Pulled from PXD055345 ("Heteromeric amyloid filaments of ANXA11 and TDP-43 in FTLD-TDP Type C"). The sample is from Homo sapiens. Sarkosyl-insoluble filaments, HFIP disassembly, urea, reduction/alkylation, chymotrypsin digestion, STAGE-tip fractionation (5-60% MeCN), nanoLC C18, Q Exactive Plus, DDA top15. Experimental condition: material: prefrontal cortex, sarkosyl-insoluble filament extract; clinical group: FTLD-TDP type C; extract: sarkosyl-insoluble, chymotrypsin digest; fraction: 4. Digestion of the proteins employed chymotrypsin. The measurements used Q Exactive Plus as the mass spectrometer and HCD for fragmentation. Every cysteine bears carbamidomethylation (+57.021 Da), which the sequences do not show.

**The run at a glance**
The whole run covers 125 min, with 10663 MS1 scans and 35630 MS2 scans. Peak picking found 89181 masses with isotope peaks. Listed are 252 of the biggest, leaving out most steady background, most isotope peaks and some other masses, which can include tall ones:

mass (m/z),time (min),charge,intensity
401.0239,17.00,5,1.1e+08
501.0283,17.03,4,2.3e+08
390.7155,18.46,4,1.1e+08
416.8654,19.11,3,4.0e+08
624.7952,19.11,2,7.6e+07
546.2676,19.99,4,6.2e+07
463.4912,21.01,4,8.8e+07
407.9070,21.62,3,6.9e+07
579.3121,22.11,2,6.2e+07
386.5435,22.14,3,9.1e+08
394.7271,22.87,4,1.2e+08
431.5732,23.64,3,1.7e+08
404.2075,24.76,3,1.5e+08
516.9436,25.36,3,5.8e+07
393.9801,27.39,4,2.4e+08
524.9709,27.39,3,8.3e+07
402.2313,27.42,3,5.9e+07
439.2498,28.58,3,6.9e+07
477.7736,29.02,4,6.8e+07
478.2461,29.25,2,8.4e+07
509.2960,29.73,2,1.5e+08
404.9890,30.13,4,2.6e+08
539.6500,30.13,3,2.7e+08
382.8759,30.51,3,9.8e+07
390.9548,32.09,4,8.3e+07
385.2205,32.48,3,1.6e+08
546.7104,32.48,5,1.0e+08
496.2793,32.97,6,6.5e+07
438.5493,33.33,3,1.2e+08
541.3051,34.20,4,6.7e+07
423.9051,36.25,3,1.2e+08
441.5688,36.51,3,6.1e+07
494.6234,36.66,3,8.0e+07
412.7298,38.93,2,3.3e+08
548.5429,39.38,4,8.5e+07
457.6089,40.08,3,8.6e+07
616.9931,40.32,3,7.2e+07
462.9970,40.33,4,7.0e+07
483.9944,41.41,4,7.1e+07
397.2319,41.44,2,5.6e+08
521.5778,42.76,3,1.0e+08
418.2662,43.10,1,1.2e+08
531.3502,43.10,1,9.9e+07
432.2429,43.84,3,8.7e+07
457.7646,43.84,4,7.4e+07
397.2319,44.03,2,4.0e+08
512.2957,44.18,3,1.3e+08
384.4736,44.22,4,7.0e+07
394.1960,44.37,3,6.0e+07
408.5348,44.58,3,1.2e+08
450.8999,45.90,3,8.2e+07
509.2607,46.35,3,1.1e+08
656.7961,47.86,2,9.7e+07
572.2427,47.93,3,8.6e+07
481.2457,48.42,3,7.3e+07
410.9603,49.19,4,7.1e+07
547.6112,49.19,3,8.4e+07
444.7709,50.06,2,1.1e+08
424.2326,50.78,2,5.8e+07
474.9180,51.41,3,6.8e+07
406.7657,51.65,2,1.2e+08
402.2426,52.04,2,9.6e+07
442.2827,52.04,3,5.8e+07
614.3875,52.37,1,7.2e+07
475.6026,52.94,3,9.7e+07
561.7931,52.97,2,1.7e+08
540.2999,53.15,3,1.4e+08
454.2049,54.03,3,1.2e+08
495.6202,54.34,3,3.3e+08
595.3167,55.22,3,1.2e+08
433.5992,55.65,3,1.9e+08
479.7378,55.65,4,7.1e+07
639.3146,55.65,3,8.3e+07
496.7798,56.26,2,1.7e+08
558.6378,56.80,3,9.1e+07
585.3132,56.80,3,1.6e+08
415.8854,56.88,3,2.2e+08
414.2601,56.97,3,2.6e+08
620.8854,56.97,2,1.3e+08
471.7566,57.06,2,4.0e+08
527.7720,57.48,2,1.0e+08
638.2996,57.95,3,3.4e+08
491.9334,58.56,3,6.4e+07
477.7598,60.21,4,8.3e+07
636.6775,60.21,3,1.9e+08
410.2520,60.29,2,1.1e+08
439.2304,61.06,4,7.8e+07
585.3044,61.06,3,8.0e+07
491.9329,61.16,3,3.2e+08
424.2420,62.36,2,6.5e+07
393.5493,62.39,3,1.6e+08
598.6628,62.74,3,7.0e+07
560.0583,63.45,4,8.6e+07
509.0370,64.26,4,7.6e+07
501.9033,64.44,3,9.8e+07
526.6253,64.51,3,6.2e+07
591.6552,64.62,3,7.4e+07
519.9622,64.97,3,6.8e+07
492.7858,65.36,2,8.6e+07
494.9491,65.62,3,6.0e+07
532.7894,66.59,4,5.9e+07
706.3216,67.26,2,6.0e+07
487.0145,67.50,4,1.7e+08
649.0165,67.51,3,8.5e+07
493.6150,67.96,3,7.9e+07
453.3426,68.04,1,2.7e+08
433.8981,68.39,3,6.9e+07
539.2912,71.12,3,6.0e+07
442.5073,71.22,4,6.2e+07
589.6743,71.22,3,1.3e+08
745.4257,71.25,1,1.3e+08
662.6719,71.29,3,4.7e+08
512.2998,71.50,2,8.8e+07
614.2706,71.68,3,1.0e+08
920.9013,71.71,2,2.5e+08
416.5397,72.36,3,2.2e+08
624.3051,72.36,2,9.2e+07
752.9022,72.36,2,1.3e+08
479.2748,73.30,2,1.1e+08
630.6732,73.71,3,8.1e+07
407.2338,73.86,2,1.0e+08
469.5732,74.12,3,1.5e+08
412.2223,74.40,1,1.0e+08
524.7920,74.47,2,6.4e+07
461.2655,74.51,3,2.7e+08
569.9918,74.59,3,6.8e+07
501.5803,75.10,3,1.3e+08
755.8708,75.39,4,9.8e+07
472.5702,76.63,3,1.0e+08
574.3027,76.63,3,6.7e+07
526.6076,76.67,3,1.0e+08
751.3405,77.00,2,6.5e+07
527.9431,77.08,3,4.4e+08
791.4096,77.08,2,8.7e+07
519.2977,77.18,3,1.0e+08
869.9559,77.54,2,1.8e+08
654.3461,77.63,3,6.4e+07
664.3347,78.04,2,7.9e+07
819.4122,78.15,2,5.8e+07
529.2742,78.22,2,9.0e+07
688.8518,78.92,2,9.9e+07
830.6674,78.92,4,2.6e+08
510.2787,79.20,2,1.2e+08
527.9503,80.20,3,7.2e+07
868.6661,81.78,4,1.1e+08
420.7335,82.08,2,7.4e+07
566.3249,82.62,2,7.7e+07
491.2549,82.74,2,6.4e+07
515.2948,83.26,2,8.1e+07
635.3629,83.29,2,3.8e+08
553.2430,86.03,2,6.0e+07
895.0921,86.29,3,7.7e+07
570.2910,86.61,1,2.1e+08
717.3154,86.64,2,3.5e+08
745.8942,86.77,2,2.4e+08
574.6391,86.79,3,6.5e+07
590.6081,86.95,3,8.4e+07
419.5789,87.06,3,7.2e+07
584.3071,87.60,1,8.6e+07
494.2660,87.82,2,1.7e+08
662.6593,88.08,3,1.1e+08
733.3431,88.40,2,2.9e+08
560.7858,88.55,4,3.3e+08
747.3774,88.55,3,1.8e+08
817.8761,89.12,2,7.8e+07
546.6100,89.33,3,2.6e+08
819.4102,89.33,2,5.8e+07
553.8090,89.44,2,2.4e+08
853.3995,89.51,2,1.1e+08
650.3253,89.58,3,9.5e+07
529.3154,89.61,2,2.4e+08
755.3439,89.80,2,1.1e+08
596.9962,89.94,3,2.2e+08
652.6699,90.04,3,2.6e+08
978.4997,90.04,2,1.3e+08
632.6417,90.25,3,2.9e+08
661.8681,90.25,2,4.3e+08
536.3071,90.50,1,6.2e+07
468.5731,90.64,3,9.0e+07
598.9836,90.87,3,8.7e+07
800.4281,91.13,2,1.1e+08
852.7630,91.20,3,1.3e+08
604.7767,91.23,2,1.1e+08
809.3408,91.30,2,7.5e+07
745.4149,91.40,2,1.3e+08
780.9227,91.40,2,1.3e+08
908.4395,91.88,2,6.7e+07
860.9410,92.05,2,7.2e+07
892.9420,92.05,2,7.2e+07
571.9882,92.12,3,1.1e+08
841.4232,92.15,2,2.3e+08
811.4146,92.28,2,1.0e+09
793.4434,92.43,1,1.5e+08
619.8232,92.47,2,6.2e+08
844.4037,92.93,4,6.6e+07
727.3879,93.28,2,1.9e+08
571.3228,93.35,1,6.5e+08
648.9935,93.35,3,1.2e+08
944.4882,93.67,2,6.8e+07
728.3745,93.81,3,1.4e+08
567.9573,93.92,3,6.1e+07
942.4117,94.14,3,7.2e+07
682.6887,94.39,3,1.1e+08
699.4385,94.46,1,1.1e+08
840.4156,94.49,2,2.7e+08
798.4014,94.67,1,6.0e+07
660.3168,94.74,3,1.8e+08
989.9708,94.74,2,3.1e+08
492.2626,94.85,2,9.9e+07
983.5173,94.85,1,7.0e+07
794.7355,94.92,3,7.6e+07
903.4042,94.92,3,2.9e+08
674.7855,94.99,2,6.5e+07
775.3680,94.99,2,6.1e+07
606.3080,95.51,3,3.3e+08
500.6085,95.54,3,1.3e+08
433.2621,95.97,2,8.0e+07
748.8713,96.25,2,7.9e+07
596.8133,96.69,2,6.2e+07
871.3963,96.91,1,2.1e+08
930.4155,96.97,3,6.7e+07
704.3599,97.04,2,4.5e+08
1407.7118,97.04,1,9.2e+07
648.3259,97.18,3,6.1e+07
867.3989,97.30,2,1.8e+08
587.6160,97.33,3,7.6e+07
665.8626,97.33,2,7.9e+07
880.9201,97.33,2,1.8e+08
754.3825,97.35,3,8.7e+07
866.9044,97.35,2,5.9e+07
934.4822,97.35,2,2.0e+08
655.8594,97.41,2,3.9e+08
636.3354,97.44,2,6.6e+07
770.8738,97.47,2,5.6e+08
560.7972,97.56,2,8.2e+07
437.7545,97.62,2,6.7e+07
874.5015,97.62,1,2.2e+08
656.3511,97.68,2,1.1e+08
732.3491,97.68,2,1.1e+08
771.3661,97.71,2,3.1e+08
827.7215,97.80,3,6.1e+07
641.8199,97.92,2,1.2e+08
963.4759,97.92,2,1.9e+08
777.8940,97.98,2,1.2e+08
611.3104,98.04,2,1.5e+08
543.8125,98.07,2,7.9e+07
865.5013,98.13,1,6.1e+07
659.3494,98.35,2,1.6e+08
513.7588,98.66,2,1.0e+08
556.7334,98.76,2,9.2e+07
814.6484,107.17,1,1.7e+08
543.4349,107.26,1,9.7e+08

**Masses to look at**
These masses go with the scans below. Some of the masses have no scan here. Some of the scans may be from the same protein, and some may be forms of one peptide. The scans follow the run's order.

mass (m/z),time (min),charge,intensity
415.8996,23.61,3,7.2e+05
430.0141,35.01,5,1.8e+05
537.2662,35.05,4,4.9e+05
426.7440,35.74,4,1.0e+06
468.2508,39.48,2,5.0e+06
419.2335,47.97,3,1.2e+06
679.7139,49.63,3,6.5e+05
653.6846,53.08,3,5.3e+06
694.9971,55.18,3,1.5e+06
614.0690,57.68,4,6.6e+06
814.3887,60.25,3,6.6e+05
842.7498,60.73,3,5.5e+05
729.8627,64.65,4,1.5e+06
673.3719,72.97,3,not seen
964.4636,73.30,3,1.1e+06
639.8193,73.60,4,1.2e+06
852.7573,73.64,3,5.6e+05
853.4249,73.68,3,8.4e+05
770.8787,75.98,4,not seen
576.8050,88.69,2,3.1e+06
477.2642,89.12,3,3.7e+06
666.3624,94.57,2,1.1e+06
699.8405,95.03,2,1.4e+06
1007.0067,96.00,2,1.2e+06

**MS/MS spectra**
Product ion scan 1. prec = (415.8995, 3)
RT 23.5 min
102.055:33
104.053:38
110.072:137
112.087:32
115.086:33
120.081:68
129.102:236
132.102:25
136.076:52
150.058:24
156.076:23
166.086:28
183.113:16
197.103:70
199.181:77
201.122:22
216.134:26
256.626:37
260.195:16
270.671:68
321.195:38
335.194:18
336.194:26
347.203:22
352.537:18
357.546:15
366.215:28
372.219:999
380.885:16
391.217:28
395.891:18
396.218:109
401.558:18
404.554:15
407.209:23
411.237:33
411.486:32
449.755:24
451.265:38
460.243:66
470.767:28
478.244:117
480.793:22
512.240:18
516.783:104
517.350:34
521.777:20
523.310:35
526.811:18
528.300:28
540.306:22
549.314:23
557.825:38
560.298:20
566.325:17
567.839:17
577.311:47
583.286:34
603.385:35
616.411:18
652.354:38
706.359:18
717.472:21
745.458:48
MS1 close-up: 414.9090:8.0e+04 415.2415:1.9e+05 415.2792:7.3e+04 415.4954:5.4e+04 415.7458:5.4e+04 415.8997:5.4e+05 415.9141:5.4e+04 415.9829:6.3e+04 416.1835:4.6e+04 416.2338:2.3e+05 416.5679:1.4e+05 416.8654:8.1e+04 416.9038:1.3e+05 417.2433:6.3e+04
Proposed peptide: GRIGREVATRM (firm, 99%)
Ion assignments:
150.06: y1
407.21: y3
478.24: y4
577.31: y5
706.36: y6
460.24: y8(2+)
516.78: y9(2+)
270.67: b5(2+)
335.19: b6(2+)
470.77: b9(2+)
197.10: b2-NH3
523.31: b5-NH3
652.35: b6-NH3
411.24: b8-H2O(2+)
540.31: b10-NH3(2+)
102.06: immonium E
104.05: immonium M
112.09: immonium R-NH3

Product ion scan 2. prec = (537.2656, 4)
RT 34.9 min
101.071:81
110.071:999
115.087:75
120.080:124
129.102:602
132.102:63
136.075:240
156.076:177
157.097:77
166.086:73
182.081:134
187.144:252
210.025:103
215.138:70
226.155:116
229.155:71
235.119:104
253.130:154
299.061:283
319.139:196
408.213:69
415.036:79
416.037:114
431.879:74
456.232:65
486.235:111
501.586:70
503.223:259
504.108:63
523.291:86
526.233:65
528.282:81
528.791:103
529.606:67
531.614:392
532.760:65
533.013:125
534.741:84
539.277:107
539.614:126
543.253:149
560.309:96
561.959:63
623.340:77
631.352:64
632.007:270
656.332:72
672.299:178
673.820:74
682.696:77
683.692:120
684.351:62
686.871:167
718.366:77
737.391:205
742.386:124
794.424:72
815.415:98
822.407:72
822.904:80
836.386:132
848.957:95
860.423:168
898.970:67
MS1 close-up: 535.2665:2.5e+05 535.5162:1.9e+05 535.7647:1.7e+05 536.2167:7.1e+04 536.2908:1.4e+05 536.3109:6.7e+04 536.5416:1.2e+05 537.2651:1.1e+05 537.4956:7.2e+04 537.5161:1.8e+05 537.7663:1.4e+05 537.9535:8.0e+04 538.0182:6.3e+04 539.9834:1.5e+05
Proposed peptide: GRQNTDKGNNPKGYLPSHY (firm, 99%)
Ion assignments:
182.08: y1
319.14: y2
503.22: y4
836.39: y7
673.82: y12(2+)
456.23: b4
672.30: b6
486.24: b9(2+)
543.25: b10(2+)
684.35: b13(2+)
822.41: b15(2+)
539.28: b5-H2O
534.74: b10-NH3(2+)
532.76: p-H2O(4+)
533.01: p-NH3(4+)
101.07: immonium Q
110.07: immonium H
136.08: immonium Y
822.90: b15(2+) M+1

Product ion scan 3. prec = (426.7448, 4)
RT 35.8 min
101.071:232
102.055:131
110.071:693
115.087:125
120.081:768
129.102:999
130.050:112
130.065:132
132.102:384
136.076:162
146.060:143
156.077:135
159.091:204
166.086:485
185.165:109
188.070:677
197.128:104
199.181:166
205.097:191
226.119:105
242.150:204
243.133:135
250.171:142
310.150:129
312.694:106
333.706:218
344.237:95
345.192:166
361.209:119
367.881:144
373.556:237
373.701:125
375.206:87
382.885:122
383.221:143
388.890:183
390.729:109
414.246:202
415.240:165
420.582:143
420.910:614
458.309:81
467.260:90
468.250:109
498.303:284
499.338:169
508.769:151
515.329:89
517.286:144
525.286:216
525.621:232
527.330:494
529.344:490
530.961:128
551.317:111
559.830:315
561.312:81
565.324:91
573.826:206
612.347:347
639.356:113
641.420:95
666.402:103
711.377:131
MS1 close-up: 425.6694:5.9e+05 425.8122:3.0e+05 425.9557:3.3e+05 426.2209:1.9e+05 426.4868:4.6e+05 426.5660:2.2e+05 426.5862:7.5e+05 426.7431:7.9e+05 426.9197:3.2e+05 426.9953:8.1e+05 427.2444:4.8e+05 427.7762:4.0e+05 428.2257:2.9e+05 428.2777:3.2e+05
Proposed peptide: IIRGSPQQIDHAKQL (good, 90%)
Ion assignments:
132.10: y1
711.38: y6
530.96: y14(3+)
527.33: b5
312.69: b6(2+)
242.15: y2-H2O
243.13: y2-NH3
468.25: y8-NH3(2+)
199.18: a2
499.34: a5
101.07: immonium Q
110.07: immonium H
Another precursor seems to contribute: RVLENHARGIL (3+), giving y4 458.31, b4 498.30, y5 529.34, b5 612.35, y6 666.40

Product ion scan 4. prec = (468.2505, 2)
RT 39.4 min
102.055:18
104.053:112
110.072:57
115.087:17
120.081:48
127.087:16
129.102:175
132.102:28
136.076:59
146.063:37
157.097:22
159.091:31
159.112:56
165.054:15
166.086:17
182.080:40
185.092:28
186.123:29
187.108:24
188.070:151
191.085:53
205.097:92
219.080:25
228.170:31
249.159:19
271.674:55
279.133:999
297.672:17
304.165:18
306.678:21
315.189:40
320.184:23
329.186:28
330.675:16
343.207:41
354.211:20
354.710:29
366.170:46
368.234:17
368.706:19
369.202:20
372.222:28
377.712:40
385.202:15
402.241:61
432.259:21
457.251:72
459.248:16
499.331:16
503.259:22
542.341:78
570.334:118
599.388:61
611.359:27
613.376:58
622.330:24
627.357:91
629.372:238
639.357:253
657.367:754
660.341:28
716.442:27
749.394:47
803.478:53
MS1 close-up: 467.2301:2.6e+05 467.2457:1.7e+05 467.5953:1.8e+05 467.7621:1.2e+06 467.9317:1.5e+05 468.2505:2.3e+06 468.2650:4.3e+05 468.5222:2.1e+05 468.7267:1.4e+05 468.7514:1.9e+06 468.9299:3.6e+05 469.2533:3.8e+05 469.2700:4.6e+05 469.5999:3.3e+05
Proposed peptide: SVRNLSPY (firm, 99%)
Ion assignments:
182.08: y1
279.13: y2
366.17: y3
749.39: y6
187.11: b2
343.21: b3
457.25: b4
570.33: b5
657.37: b6
329.19: b6(2+)
377.71: b7(2+)
639.36: b6-H2O
320.18: b6-H2O(2+)
368.71: b7-H2O(2+)
369.20: b7-NH3(2+)
159.11: a2
542.34: a5
629.37: a6
459.25: p-H2O(2+)
157.10: int. SP-CO
185.09: int. SP
136.08: immonium Y

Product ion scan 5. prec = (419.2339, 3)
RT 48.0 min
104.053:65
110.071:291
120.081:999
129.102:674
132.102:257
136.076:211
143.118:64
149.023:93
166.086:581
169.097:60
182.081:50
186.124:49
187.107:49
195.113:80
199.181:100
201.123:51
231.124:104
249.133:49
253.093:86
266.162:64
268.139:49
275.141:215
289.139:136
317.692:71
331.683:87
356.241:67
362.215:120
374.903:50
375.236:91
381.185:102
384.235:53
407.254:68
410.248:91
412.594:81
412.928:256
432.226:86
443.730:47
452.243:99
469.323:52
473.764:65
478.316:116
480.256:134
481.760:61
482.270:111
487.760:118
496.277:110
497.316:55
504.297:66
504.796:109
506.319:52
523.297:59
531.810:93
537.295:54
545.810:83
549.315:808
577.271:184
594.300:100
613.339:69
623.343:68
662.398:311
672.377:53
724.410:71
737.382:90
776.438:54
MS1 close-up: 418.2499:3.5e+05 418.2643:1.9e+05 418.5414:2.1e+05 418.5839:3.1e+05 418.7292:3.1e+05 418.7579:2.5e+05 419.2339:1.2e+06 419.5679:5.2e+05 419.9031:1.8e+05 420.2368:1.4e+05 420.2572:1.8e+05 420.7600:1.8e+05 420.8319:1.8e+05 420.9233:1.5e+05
Proposed peptide: KHDVNLGRAVF (firm, 99%)
Ion assignments:
166.09: y1
549.32: y5
662.40: y6
776.44: y7
266.16: b2
381.19: b3
480.26: b4
594.30: b5
496.28: b9(2+)
545.81: b10(2+)
249.13: b2-NH3
577.27: b5-NH3
289.14: b5-NH3(2+)
452.24: b8-NH3(2+)
487.76: b9-NH3(2+)
537.30: b10-NH3(2+)
253.09: int. HD
384.24: int. GRAV
110.07: immonium H
120.08: immonium F

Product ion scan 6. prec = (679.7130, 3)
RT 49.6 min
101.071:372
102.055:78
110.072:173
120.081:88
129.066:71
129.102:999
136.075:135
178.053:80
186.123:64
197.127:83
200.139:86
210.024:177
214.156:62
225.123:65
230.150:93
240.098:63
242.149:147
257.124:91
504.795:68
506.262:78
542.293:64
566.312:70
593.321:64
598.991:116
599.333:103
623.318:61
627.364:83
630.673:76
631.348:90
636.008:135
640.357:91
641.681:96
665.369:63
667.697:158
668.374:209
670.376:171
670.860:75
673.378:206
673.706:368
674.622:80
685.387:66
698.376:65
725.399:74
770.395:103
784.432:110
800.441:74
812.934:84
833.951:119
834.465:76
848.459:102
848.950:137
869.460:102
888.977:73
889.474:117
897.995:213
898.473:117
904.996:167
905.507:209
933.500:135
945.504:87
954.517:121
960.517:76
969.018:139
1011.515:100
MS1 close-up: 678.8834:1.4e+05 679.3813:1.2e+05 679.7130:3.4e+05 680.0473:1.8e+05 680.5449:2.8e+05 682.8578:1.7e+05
Proposed peptide: no confident match

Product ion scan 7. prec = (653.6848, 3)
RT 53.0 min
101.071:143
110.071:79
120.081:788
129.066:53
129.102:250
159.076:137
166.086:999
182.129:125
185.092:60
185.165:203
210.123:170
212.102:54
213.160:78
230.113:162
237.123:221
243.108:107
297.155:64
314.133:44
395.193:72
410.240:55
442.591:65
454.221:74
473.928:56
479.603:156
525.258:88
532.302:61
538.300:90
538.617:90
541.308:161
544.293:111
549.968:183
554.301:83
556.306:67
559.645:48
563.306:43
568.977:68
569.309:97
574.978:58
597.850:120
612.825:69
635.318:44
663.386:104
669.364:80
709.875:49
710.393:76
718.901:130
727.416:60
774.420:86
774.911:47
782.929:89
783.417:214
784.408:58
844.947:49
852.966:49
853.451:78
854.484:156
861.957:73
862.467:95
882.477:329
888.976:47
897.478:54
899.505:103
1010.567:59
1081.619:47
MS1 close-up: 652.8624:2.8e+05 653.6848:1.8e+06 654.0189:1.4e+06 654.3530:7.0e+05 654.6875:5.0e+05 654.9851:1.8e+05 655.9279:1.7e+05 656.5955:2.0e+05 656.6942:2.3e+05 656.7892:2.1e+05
Proposed peptide: VIGRGGENVKAINQQTGAF (firm, 99%)
Ion assignments:
166.09: y1
237.12: y2
395.19: y4
213.16: b2
669.36: b7
783.42: b8
882.48: b9
1010.57: b10
541.31: b11(2+)
597.85: b12(2+)
718.90: b14(2+)
782.93: b15(2+)
861.96: b17(2+)
897.48: b18(2+)
532.30: b11-H2O(2+)
710.39: b14-NH3(2+)
774.42: b15-NH3(2+)
852.97: b17-H2O(2+)
853.45: b17-NH3(2+)
888.98: b18-NH3(2+)
185.17: a2
854.48: a9
129.07: int. GA
159.08: int. TG
212.10: int. QT-H2O
230.11: int. QT
243.11: int. NQ
101.07: immonium Q
120.08: immonium F

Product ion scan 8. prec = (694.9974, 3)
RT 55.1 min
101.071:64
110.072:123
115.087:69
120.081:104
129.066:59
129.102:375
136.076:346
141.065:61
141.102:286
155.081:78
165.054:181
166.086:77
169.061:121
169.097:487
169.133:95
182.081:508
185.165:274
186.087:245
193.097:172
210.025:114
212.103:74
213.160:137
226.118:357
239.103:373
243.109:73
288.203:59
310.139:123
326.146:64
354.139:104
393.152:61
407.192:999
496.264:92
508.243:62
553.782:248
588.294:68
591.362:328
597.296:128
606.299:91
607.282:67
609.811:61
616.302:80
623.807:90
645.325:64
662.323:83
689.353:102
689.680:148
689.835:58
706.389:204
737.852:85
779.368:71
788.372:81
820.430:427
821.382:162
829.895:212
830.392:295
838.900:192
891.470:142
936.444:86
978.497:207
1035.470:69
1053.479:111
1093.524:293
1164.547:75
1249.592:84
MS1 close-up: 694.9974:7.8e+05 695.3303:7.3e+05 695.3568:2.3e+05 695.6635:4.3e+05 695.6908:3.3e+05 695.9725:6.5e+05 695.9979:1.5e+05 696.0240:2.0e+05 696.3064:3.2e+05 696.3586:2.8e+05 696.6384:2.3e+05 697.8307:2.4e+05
Proposed peptide: GQGGAGPVGGQGPRGMGPGTPAGY (good, 90%)
Ion assignments:
182.08: y1
239.10: y2
310.14: y3
407.19: y4
508.24: y5
186.09: b2
243.11: b3
788.37: b19(2+)
838.90: b20(2+)
169.06: b2-NH3
354.14: b5-NH3
606.30: b8-H2O
607.28: b8-NH3
779.37: b19-H2O(2+)
829.90: b20-H2O(2+)
830.39: b20-NH3(2+)
212.10: int. GPG
226.12: int. AGP
101.07: immonium Q
136.08: immonium Y
Another precursor seems to contribute: VLKHSGPNSADSANDGFVRL (3+), giving b2 213.16, y2 288.20, y5 591.36, y6 706.39, y7 820.43, y8 891.47, y9 978.50, y10 1093.52

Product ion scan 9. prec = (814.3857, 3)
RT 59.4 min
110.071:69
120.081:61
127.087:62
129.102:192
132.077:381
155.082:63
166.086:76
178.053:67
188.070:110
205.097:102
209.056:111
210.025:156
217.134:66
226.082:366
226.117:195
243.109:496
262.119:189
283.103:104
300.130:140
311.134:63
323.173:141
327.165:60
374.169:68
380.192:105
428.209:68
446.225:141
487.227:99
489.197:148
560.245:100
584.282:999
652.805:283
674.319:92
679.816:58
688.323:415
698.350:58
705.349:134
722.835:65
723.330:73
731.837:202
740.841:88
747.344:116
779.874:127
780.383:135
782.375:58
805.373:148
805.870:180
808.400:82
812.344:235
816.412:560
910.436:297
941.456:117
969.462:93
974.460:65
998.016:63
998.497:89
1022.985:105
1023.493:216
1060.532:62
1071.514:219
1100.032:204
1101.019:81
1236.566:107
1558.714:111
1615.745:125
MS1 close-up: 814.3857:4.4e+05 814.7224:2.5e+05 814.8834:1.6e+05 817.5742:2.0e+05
Proposed peptide: NQGPPGAPPHAGGPPPHQYPPQGW (good, 90%)
Ion assignments:
205.10: y1
262.12: y2
487.23: y4
584.28: y5
747.34: y6
910.44: y17(2+)
974.46: y19(2+)
1022.99: y20(2+)
1071.51: y21(2+)
1100.03: y22(2+)
243.11: b2
300.13: b3
226.08: b2-NH3
283.10: b3-NH3
969.46: b20-NH3(2+)
127.09: int. GP-CO
155.08: int. GP
226.12: int. PQ
323.17: int. PPQ
380.19: int. QGPP
110.07: immonium H
1023.49: y20(2+) M+1

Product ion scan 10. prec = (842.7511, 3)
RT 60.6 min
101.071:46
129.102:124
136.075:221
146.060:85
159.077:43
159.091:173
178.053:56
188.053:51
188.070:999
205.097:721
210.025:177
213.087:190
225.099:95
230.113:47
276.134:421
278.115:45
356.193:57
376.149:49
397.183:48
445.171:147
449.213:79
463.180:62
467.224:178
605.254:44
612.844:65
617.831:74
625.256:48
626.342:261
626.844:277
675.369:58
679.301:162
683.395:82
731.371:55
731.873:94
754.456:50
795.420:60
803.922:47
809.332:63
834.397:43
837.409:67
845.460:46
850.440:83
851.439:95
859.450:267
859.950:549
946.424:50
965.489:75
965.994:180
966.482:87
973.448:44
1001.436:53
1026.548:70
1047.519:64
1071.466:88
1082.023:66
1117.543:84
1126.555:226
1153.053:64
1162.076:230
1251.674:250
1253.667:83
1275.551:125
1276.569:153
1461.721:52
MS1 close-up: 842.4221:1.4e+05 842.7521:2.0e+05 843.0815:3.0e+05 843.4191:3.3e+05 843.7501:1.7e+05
Proposed peptide: KKQAQVATGGGPGAPPGSQPDYSAAW (good, 90%)
Ion assignments:
205.10: y1
276.13: y2
1275.55: y12
129.10: b2(2+)
754.46: b7
1251.67: b14
626.34: b14(2+)
795.42: b18(2+)
859.45: b19(2+)
965.49: b21(2+)
617.83: b14-NH3(2+)
850.44: b19-H2O(2+)
1082.02: b23-NH3(2+)
1117.54: b24-NH3(2+)
1153.05: b25-NH3(2+)
230.11: int. ATG
376.15: int. PDY
463.18: int. PDYS
467.22: int. PPGSQ
605.25: int. PDYSAA
101.07: immonium Q
136.08: immonium Y
159.09: immonium W
626.84: b14(2+) M+1
859.95: b19(2+) M+1

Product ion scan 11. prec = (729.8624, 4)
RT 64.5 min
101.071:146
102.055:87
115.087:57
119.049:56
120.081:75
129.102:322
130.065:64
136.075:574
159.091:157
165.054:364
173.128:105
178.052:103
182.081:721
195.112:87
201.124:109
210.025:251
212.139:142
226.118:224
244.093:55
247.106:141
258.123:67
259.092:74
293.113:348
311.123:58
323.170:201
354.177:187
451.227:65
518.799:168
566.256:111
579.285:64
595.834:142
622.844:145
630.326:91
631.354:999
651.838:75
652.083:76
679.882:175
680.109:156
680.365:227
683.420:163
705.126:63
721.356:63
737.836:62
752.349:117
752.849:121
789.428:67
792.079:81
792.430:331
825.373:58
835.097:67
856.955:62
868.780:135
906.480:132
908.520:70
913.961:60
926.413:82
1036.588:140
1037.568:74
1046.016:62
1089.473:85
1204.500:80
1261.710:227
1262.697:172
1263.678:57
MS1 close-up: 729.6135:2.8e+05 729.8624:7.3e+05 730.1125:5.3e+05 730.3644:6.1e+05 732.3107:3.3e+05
Proposed peptide: KKIGQQPQQPGAPPQQDYTKAWEEY via the M+1 peak (good, 95%)
Ion assignments:
182.08: y1
311.12: y2
825.37: y6
926.41: y7
1089.47: y8
1204.50: y9
129.10: b2(2+)
683.42: b6
908.52: b8
1036.59: b9
518.80: b9(2+)
595.83: b11(2+)
1261.71: b12
631.35: b12(2+)
679.88: b13(2+)
792.43: b15(2+)
1046.02: b19(2+)
293.11: y2-H2O
622.84: b12-NH3(2+)
195.11: int. PP
226.12: int. QP
244.09: int. QD
258.12: int. AW
259.09: int. EE
323.17: int. PPQ
354.18: int. QQP
451.23: int. PQQP
566.26: int. PPQQD
579.29: int. PQQPGA
101.07: immonium Q
102.06: immonium E
136.08: immonium Y
159.09: immonium W

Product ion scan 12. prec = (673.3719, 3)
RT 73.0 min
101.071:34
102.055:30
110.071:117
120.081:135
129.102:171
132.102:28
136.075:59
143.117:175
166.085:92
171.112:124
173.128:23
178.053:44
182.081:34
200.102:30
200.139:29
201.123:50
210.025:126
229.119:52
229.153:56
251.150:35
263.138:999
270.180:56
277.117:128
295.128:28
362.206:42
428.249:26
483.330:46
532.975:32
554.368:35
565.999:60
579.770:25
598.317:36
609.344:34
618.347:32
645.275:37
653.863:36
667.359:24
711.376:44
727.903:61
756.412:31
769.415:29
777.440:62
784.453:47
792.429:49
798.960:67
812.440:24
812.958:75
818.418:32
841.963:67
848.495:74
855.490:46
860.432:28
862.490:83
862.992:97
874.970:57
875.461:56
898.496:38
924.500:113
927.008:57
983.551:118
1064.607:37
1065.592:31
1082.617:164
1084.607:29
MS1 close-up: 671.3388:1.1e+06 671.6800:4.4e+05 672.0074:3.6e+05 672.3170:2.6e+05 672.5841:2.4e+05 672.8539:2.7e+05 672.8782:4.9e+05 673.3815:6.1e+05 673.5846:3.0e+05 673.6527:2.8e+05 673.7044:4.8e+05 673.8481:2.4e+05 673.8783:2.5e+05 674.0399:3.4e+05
Proposed peptide: AVVIVDDRGRSTGKGIVEF (firm, 99%)
Ion assignments:
166.09: y1
295.13: y2
653.86: y12(2+)
711.38: y13(2+)
818.42: y15(2+)
874.97: y16(2+)
924.50: y17(2+)
171.11: b2
270.18: b3
727.90: b14(2+)
756.41: b15(2+)
812.96: b16(2+)
862.49: b17(2+)
927.01: b18(2+)
277.12: y2-H2O
143.12: a2
667.36: p-H2O(3+)
102.06: immonium E
120.08: immonium F
862.99: b17(2+) M+1

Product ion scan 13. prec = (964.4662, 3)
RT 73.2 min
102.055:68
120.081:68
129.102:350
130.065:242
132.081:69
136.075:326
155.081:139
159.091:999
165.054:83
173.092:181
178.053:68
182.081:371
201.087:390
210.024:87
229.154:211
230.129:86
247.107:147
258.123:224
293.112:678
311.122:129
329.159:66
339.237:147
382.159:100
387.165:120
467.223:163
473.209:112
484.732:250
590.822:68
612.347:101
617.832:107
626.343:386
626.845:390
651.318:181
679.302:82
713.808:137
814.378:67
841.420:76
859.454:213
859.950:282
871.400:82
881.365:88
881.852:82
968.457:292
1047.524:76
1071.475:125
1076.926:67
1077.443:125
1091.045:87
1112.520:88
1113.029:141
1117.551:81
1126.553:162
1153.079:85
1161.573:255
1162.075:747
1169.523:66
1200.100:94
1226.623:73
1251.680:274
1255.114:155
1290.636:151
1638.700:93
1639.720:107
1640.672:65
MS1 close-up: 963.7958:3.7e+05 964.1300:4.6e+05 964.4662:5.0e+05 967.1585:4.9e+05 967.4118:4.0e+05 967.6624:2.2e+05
Proposed peptide: KKQAQVATGGGPGAPPGSQPDYSAAWAEY via the M+2 peak (tentative, 45%); or KKQAQVATGGGPGAPPGSQ(deam)PDYSAAWAEY via the M+1 peak (tentative, 45%)
The extra dalton could be deamidation or an isotope peak.
Ion assignments for the first candidate:
182.08: y1
311.12: y2
382.16: y3
1638.70: y15
129.10: b2(2+)
590.82: b13(2+)
1251.68: b14
626.34: b14(2+)
859.45: b19(2+)
1161.57: b25(2+)
293.11: y2-H2O
617.83: b14-NH3(2+)
1117.55: b24-NH3(2+)
329.16: int. AAW
387.17: int. WAE
467.22: int. PPGSQ
102.06: immonium E
136.08: immonium Y
159.09: immonium W
626.85: b14(2+) M+1
859.95: b19(2+) M+1
1162.08: b25(2+) M+1

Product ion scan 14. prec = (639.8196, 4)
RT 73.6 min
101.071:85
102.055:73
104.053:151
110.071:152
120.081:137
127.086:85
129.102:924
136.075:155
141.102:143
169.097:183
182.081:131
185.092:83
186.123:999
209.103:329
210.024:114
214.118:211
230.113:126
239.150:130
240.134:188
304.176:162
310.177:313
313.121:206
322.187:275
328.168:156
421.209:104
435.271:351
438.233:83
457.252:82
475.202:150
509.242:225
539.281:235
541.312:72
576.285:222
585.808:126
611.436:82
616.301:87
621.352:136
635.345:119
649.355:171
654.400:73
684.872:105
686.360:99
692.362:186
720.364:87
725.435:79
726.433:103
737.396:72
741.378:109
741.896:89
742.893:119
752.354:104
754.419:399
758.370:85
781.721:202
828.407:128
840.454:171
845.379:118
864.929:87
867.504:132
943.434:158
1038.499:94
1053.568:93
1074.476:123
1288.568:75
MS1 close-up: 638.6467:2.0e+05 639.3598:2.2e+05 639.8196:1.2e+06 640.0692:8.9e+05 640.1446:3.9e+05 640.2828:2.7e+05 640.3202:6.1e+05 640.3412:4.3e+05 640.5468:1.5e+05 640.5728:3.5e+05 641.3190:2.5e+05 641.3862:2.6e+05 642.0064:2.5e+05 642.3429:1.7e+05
Proposed peptide: NVSRPSLLADSKDVMDSTTTQKY (firm, 99%)
Ion assignments:
182.08: y1
310.18: y2
438.23: y3
539.28: y4
741.38: y6
828.41: y7
943.43: y8
1074.48: y9
1288.57: y11
752.35: y13(2+)
845.38: y15(2+)
781.72: y21(3+)
214.12: b2
457.25: b4
754.42: b7
867.50: b8
1053.57: b10
692.36: b13(2+)
741.90: b14(2+)
864.93: b16(2+)
421.21: y3-NH3
737.40: b7-NH3
186.12: a2
185.09: int. PS
230.11: int. TQ
101.07: immonium Q
104.05: immonium M
136.08: immonium Y

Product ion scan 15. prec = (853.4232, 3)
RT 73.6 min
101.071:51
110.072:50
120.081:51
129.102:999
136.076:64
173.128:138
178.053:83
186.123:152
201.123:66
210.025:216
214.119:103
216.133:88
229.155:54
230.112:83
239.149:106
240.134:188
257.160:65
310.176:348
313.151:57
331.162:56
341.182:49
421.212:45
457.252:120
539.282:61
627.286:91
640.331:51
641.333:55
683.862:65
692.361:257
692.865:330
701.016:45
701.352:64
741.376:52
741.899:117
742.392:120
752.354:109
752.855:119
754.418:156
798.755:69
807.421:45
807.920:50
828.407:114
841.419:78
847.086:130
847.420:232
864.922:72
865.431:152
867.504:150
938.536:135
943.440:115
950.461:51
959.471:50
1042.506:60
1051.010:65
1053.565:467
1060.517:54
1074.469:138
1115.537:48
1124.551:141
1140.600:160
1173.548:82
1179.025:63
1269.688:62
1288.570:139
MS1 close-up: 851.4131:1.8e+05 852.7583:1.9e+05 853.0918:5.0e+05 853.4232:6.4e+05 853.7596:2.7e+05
Proposed peptide: NVSRPSLLADSKDVMDSTTTQKY via the M+2 peak (firm, 99%)
Ion assignments:
310.18: y2
539.28: y4
640.33: y5
741.38: y6
828.41: y7
943.44: y8
1074.47: y9
1173.55: y10
1288.57: y11
752.35: y13(2+)
214.12: b2
457.25: b4
641.33: b6
754.42: b7
867.50: b8
938.54: b9
1053.57: b10
1140.60: b11
692.36: b13(2+)
741.90: b14(2+)
807.42: b15(2+)
864.92: b16(2+)
421.21: y3-NH3
950.46: b18-NH3(2+)
1051.01: b20-H2O(2+)
1115.54: b21-NH3(2+)
186.12: a2
847.09: p-NH3(3+)
173.13: int. SL-CO
201.12: int. SL
216.13: int. SK
230.11: int. TQ
257.16: int. QK
313.15: int. DSK-H2O
331.16: int. DSK
101.07: immonium Q
136.08: immonium Y
692.87: b13(2+) M+1
752.86: y13(2+) M+1
807.92: b15(2+) M+1
847.42: p-NH3(3+) M+1

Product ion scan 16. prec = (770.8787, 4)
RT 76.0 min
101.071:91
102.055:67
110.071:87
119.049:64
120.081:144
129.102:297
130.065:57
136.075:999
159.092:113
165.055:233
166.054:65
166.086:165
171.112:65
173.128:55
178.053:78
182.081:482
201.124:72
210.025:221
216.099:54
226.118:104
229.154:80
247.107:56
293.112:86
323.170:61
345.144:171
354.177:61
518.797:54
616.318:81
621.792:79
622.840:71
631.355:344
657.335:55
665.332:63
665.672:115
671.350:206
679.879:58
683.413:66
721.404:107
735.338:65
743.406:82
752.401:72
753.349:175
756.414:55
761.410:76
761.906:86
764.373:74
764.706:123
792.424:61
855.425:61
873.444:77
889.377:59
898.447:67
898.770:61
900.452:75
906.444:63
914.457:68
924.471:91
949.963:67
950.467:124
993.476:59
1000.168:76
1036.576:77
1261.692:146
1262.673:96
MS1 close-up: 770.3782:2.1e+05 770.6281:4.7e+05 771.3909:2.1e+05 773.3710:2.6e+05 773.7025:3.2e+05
Proposed peptide: KKIGQQPQQPGAPPQQDYTKAWEEYY via the M+2 peak (fair, 80%)
Ion assignments:
182.08: y1
345.14: y2
129.10: b2(2+)
683.41: b6
1036.58: b9
518.80: b9(2+)
1261.69: b12
631.36: b12(2+)
679.88: b13(2+)
792.42: b15(2+)
622.84: b12-NH3(2+)
226.12: int. PGA
323.17: int. PPQ
354.18: int. QQP
101.07: immonium Q
102.06: immonium E
136.08: immonium Y
159.09: immonium W

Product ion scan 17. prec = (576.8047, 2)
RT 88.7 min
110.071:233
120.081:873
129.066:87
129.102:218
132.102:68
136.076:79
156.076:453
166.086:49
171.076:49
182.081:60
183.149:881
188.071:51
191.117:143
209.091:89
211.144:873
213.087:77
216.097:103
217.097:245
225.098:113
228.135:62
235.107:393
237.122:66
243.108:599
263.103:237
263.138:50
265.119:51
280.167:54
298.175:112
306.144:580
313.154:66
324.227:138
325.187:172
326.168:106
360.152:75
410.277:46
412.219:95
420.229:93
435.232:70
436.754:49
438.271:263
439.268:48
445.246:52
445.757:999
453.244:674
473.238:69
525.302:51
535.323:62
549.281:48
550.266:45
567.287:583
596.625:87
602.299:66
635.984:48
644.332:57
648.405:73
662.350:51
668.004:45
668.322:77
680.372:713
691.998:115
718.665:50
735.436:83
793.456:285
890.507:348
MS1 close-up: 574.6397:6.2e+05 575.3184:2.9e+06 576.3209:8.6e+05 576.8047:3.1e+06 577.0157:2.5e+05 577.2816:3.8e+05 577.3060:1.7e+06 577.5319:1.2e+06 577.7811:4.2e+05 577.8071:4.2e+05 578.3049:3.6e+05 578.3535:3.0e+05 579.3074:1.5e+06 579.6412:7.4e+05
Proposed peptide: FDPLINPISH (firm, 99%)
Ion assignments:
156.08: y1
243.11: y2
453.24: y4
567.29: y5
680.37: y6
793.46: y7
890.51: y8
445.76: y8(2+)
263.10: b2
360.15: b3
473.24: b4
225.10: y2-H2O
435.23: y4-H2O
549.28: y5-H2O
550.27: y5-NH3
436.75: y8-H2O(2+)
235.11: a2
445.25: a4
183.15: int. PL-CO
211.14: int. PL
213.09: int. DP
228.14: int. IN
280.17: int. PIS-H2O
298.18: int. PIS
324.23: int. PLI
325.19: int. INP
326.17: int. DPL
412.22: int. NPIS
438.27: int. PLIN
535.32: int. PLINP
648.41: int. PLINPI
110.07: immonium H
120.08: immonium F

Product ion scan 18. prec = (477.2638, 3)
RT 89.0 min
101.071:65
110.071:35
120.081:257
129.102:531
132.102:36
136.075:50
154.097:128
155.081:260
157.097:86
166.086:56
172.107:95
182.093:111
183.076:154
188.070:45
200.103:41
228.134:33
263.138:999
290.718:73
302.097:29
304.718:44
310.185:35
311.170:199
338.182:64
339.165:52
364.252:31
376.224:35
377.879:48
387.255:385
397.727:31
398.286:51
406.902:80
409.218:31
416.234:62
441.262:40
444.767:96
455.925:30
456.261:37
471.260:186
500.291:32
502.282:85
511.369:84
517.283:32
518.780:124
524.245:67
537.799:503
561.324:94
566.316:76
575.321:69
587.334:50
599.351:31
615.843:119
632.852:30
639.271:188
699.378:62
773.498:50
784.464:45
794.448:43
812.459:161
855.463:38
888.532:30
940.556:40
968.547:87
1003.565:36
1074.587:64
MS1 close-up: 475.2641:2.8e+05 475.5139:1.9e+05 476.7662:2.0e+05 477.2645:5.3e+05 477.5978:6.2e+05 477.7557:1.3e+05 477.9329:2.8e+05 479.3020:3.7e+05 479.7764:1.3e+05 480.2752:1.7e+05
Proposed peptide: QAGVADDLRKLPF (firm, 99%)
Ion assignments:
166.09: y1
263.14: y2
376.22: y3
773.50: y6
387.26: y6(2+)
888.53: y7
444.77: y7(2+)
502.28: y8(2+)
1074.59: y9
537.80: y9(2+)
587.33: y10(2+)
615.84: y11(2+)
200.10: b2
632.85: b12(2+)
182.09: b2-H2O
183.08: b2-NH3
338.18: b4-H2O
339.17: b4-NH3
409.22: b5-H2O
524.25: b6-H2O
639.27: b7-H2O
518.78: b10-H2O(2+)
575.32: b11-H2O(2+)
101.07: a1
172.11: a2
471.26: p-H2O(3+)
129.10: int. GV-CO
157.10: int. GV
228.13: int. AGV
302.10: int. ADD
398.29: int. LRK
511.37: int. LRKL
120.08: immonium F

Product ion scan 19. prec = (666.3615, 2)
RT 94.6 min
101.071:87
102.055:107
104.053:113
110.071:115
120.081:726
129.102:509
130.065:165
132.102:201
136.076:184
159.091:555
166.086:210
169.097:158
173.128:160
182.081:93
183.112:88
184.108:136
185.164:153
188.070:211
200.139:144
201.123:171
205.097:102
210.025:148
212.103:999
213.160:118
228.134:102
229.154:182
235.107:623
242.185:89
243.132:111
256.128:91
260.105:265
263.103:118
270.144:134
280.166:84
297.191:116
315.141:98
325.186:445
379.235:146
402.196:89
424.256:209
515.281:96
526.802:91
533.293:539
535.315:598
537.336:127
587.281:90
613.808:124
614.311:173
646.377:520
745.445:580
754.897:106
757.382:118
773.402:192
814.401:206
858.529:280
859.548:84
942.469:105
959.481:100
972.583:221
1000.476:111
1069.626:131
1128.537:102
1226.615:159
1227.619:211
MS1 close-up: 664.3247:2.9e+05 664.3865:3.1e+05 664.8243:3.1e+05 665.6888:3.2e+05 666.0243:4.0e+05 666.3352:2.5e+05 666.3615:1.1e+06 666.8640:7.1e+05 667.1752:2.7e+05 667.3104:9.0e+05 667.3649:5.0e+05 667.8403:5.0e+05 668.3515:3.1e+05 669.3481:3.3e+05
Proposed peptide: DFPNIVIKGSEL (firm, 99%)
Ion assignments:
132.10: y1
533.29: y5
646.38: y6
745.45: y7
858.53: y8
1069.63: y10
535.32: y10(2+)
263.10: b2
587.28: b5
243.13: y2-H2O
515.28: y5-H2O
526.80: y10-NH3(2+)
235.11: a2
325.19: int. PNI
402.20: int. KGSE
424.26: int. PNIV
537.34: int. PNIVI
102.06: immonium E
120.08: immonium F

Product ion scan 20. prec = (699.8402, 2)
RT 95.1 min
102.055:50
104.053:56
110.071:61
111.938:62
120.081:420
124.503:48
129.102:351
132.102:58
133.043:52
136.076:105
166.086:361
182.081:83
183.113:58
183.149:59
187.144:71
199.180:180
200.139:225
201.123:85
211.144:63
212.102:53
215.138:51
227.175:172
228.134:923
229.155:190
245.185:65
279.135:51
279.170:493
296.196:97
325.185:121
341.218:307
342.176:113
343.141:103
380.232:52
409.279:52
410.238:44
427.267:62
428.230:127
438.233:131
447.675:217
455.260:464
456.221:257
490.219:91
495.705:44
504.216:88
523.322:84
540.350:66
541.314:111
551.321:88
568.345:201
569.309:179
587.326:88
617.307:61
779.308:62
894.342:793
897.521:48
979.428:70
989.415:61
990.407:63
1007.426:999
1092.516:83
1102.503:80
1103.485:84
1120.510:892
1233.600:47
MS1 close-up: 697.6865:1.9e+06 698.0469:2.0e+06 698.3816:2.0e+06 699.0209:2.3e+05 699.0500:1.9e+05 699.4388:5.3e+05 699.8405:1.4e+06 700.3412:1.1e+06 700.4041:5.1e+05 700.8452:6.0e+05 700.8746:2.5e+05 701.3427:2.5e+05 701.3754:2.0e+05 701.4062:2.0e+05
Proposed peptide: KMNSSCADILLF (good, 90%)
Ion assignments:
166.09: y1
279.17: y2
779.31: b7
894.34: b8
447.68: b8(2+)
1007.43: b9
504.22: b9(2+)
1120.51: b10
1233.60: b11
989.42: b9-H2O
990.41: b9-NH3
495.71: b9-NH3(2+)
1102.50: b10-H2O
1103.49: b10-NH3
979.43: a9
1092.52: a10
199.18: int. IL-CO
227.18: int. IL
104.05: immonium M
120.08: immonium F
133.04: immonium C(cam)

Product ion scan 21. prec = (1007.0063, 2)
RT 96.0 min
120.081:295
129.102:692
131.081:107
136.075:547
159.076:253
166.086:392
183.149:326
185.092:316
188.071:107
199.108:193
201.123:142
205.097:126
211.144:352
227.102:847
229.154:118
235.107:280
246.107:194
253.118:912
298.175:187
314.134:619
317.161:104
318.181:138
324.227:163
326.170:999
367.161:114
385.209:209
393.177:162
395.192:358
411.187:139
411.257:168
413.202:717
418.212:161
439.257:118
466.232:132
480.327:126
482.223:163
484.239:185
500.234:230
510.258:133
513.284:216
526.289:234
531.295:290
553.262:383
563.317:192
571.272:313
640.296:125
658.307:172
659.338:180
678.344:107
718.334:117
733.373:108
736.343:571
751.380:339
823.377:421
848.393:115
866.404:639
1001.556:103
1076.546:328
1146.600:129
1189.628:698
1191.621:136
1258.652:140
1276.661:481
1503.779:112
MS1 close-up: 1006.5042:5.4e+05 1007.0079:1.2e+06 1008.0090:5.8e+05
Proposed peptide: GMKTIGYDPIISPEVSASF via the M+1 peak (firm, 99%)
Ion assignments:
166.09: y1
253.12: y2
411.19: y4
510.26: y5
736.34: y7
823.38: y8
1146.60: y11
317.16: b3
418.21: b4
531.30: b5
751.38: b7
866.40: b8
1076.55: b10
1189.63: b11
1276.66: b12
235.11: y2-H2O
393.18: y4-H2O
718.33: y7-H2O
513.28: b5-H2O
733.37: b7-H2O
848.39: b8-H2O
1258.65: b12-H2O
131.08: int. SA-CO
159.08: int. SA
183.15: int. PI-CO
185.09: int. SP
199.11: int. PE-CO
201.12: int. IS
211.14: int. PI
227.10: int. PE
246.11: int. SAS
298.18: int. ISP
314.13: int. SPE
324.23: int. PII
326.17: int. DPI
411.26: int. PIIS
413.20: int. SPEV
439.26: int. DPII
484.24: int. PEVSA
571.27: int. PEVSAS
120.08: immonium F
136.08: immonium Y

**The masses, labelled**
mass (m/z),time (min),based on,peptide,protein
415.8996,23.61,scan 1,GRIGREVATRM,PHGDH
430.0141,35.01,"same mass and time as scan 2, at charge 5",GRQNTDKGNNPKGYLPSHY,PRPF8
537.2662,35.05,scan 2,GRQNTDKGNNPKGYLPSHY,PRPF8
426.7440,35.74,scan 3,IIRGSPQQIDHAKQL,KHSRP
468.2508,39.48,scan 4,SVRNLSPY,SFPQ
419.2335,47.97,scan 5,KHDVNLGRAVF,PRPF8
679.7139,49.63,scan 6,unlabelled,-
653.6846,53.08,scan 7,VIGRGGENVKAINQQTGAF,KHSRP
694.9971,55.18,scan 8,GQGGAGPVGGQGPRGMGPGTPAGY,SFPQ
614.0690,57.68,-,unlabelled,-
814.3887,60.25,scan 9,NQGPPGAPPHAGGPPPHQYPPQGW,KHSRP
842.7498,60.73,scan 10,KKQAQVATGGGPGAPPGSQPDYSAAW,KHSRP
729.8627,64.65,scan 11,KKIGQQPQQPGAPPQQDYTKAWEEY via the M+1 peak,KHSRP
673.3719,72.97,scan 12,AVVIVDDRGRSTGKGIVEF,SFPQ
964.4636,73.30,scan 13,KKQAQVATGGGPGAPPGSQPDYSAAWAEY via the M+2 peak (uncertain),KHSRP
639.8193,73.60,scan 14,NVSRPSLLADSKDVMDSTTTQKY,PRPF8
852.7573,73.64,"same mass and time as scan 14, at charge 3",NVSRPSLLADSKDVMDSTTTQKY,PRPF8
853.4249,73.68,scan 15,NVSRPSLLADSKDVMDSTTTQKY via the M+2 peak,PRPF8
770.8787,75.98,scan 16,KKIGQQPQQPGAPPQQDYTKAWEEYY via the M+2 peak (uncertain),"KHSRP, if the peptide is right"
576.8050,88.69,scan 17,FDPLINPISH,PRPF8
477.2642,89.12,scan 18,QAGVADDLRKLPF,AMT
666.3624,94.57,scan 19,DFPNIVIKGSEL,PRPF8
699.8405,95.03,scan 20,KMNSSCADILLF,PRPF8
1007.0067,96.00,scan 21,GMKTIGYDPIISPEVSASF via the M+1 peak,PHGDH

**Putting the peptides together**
- Scans 1 and 21: 2 peptides of D-3-phosphoglycerate dehydrogenase (PHGDH, O43175). These scans cover residues 154-164 and 168-186 of its 533 residues.
- Scans 2, 5, 14, 15, 17, 19 and 20: 6 peptides of Pre-mRNA-processing-splicing factor 8 (PRPF8, Q6P2Q9). These scans cover residues 352-361, 1144-1154, 1621-1632, 1638-1660, 1878-1889 and 2238-2256 of its 2335 residues.
- Scans 3, 7, 9, 10, 11 and 13: 6 peptides of Far upstream element-binding protein 2 (KHSRP, Q92945). These scans cover residues 439-457, 476-490, 524-547, 627-651 and 653-681 of its 711 residues. Scan 16 may belong here too.
- Scans 4, 8 and 12: 3 peptides of Splicing factor, proline- and glutamine-rich (SFPQ, P23246). These scans cover residues 374-381, 400-418 and 668-691 of its 707 residues.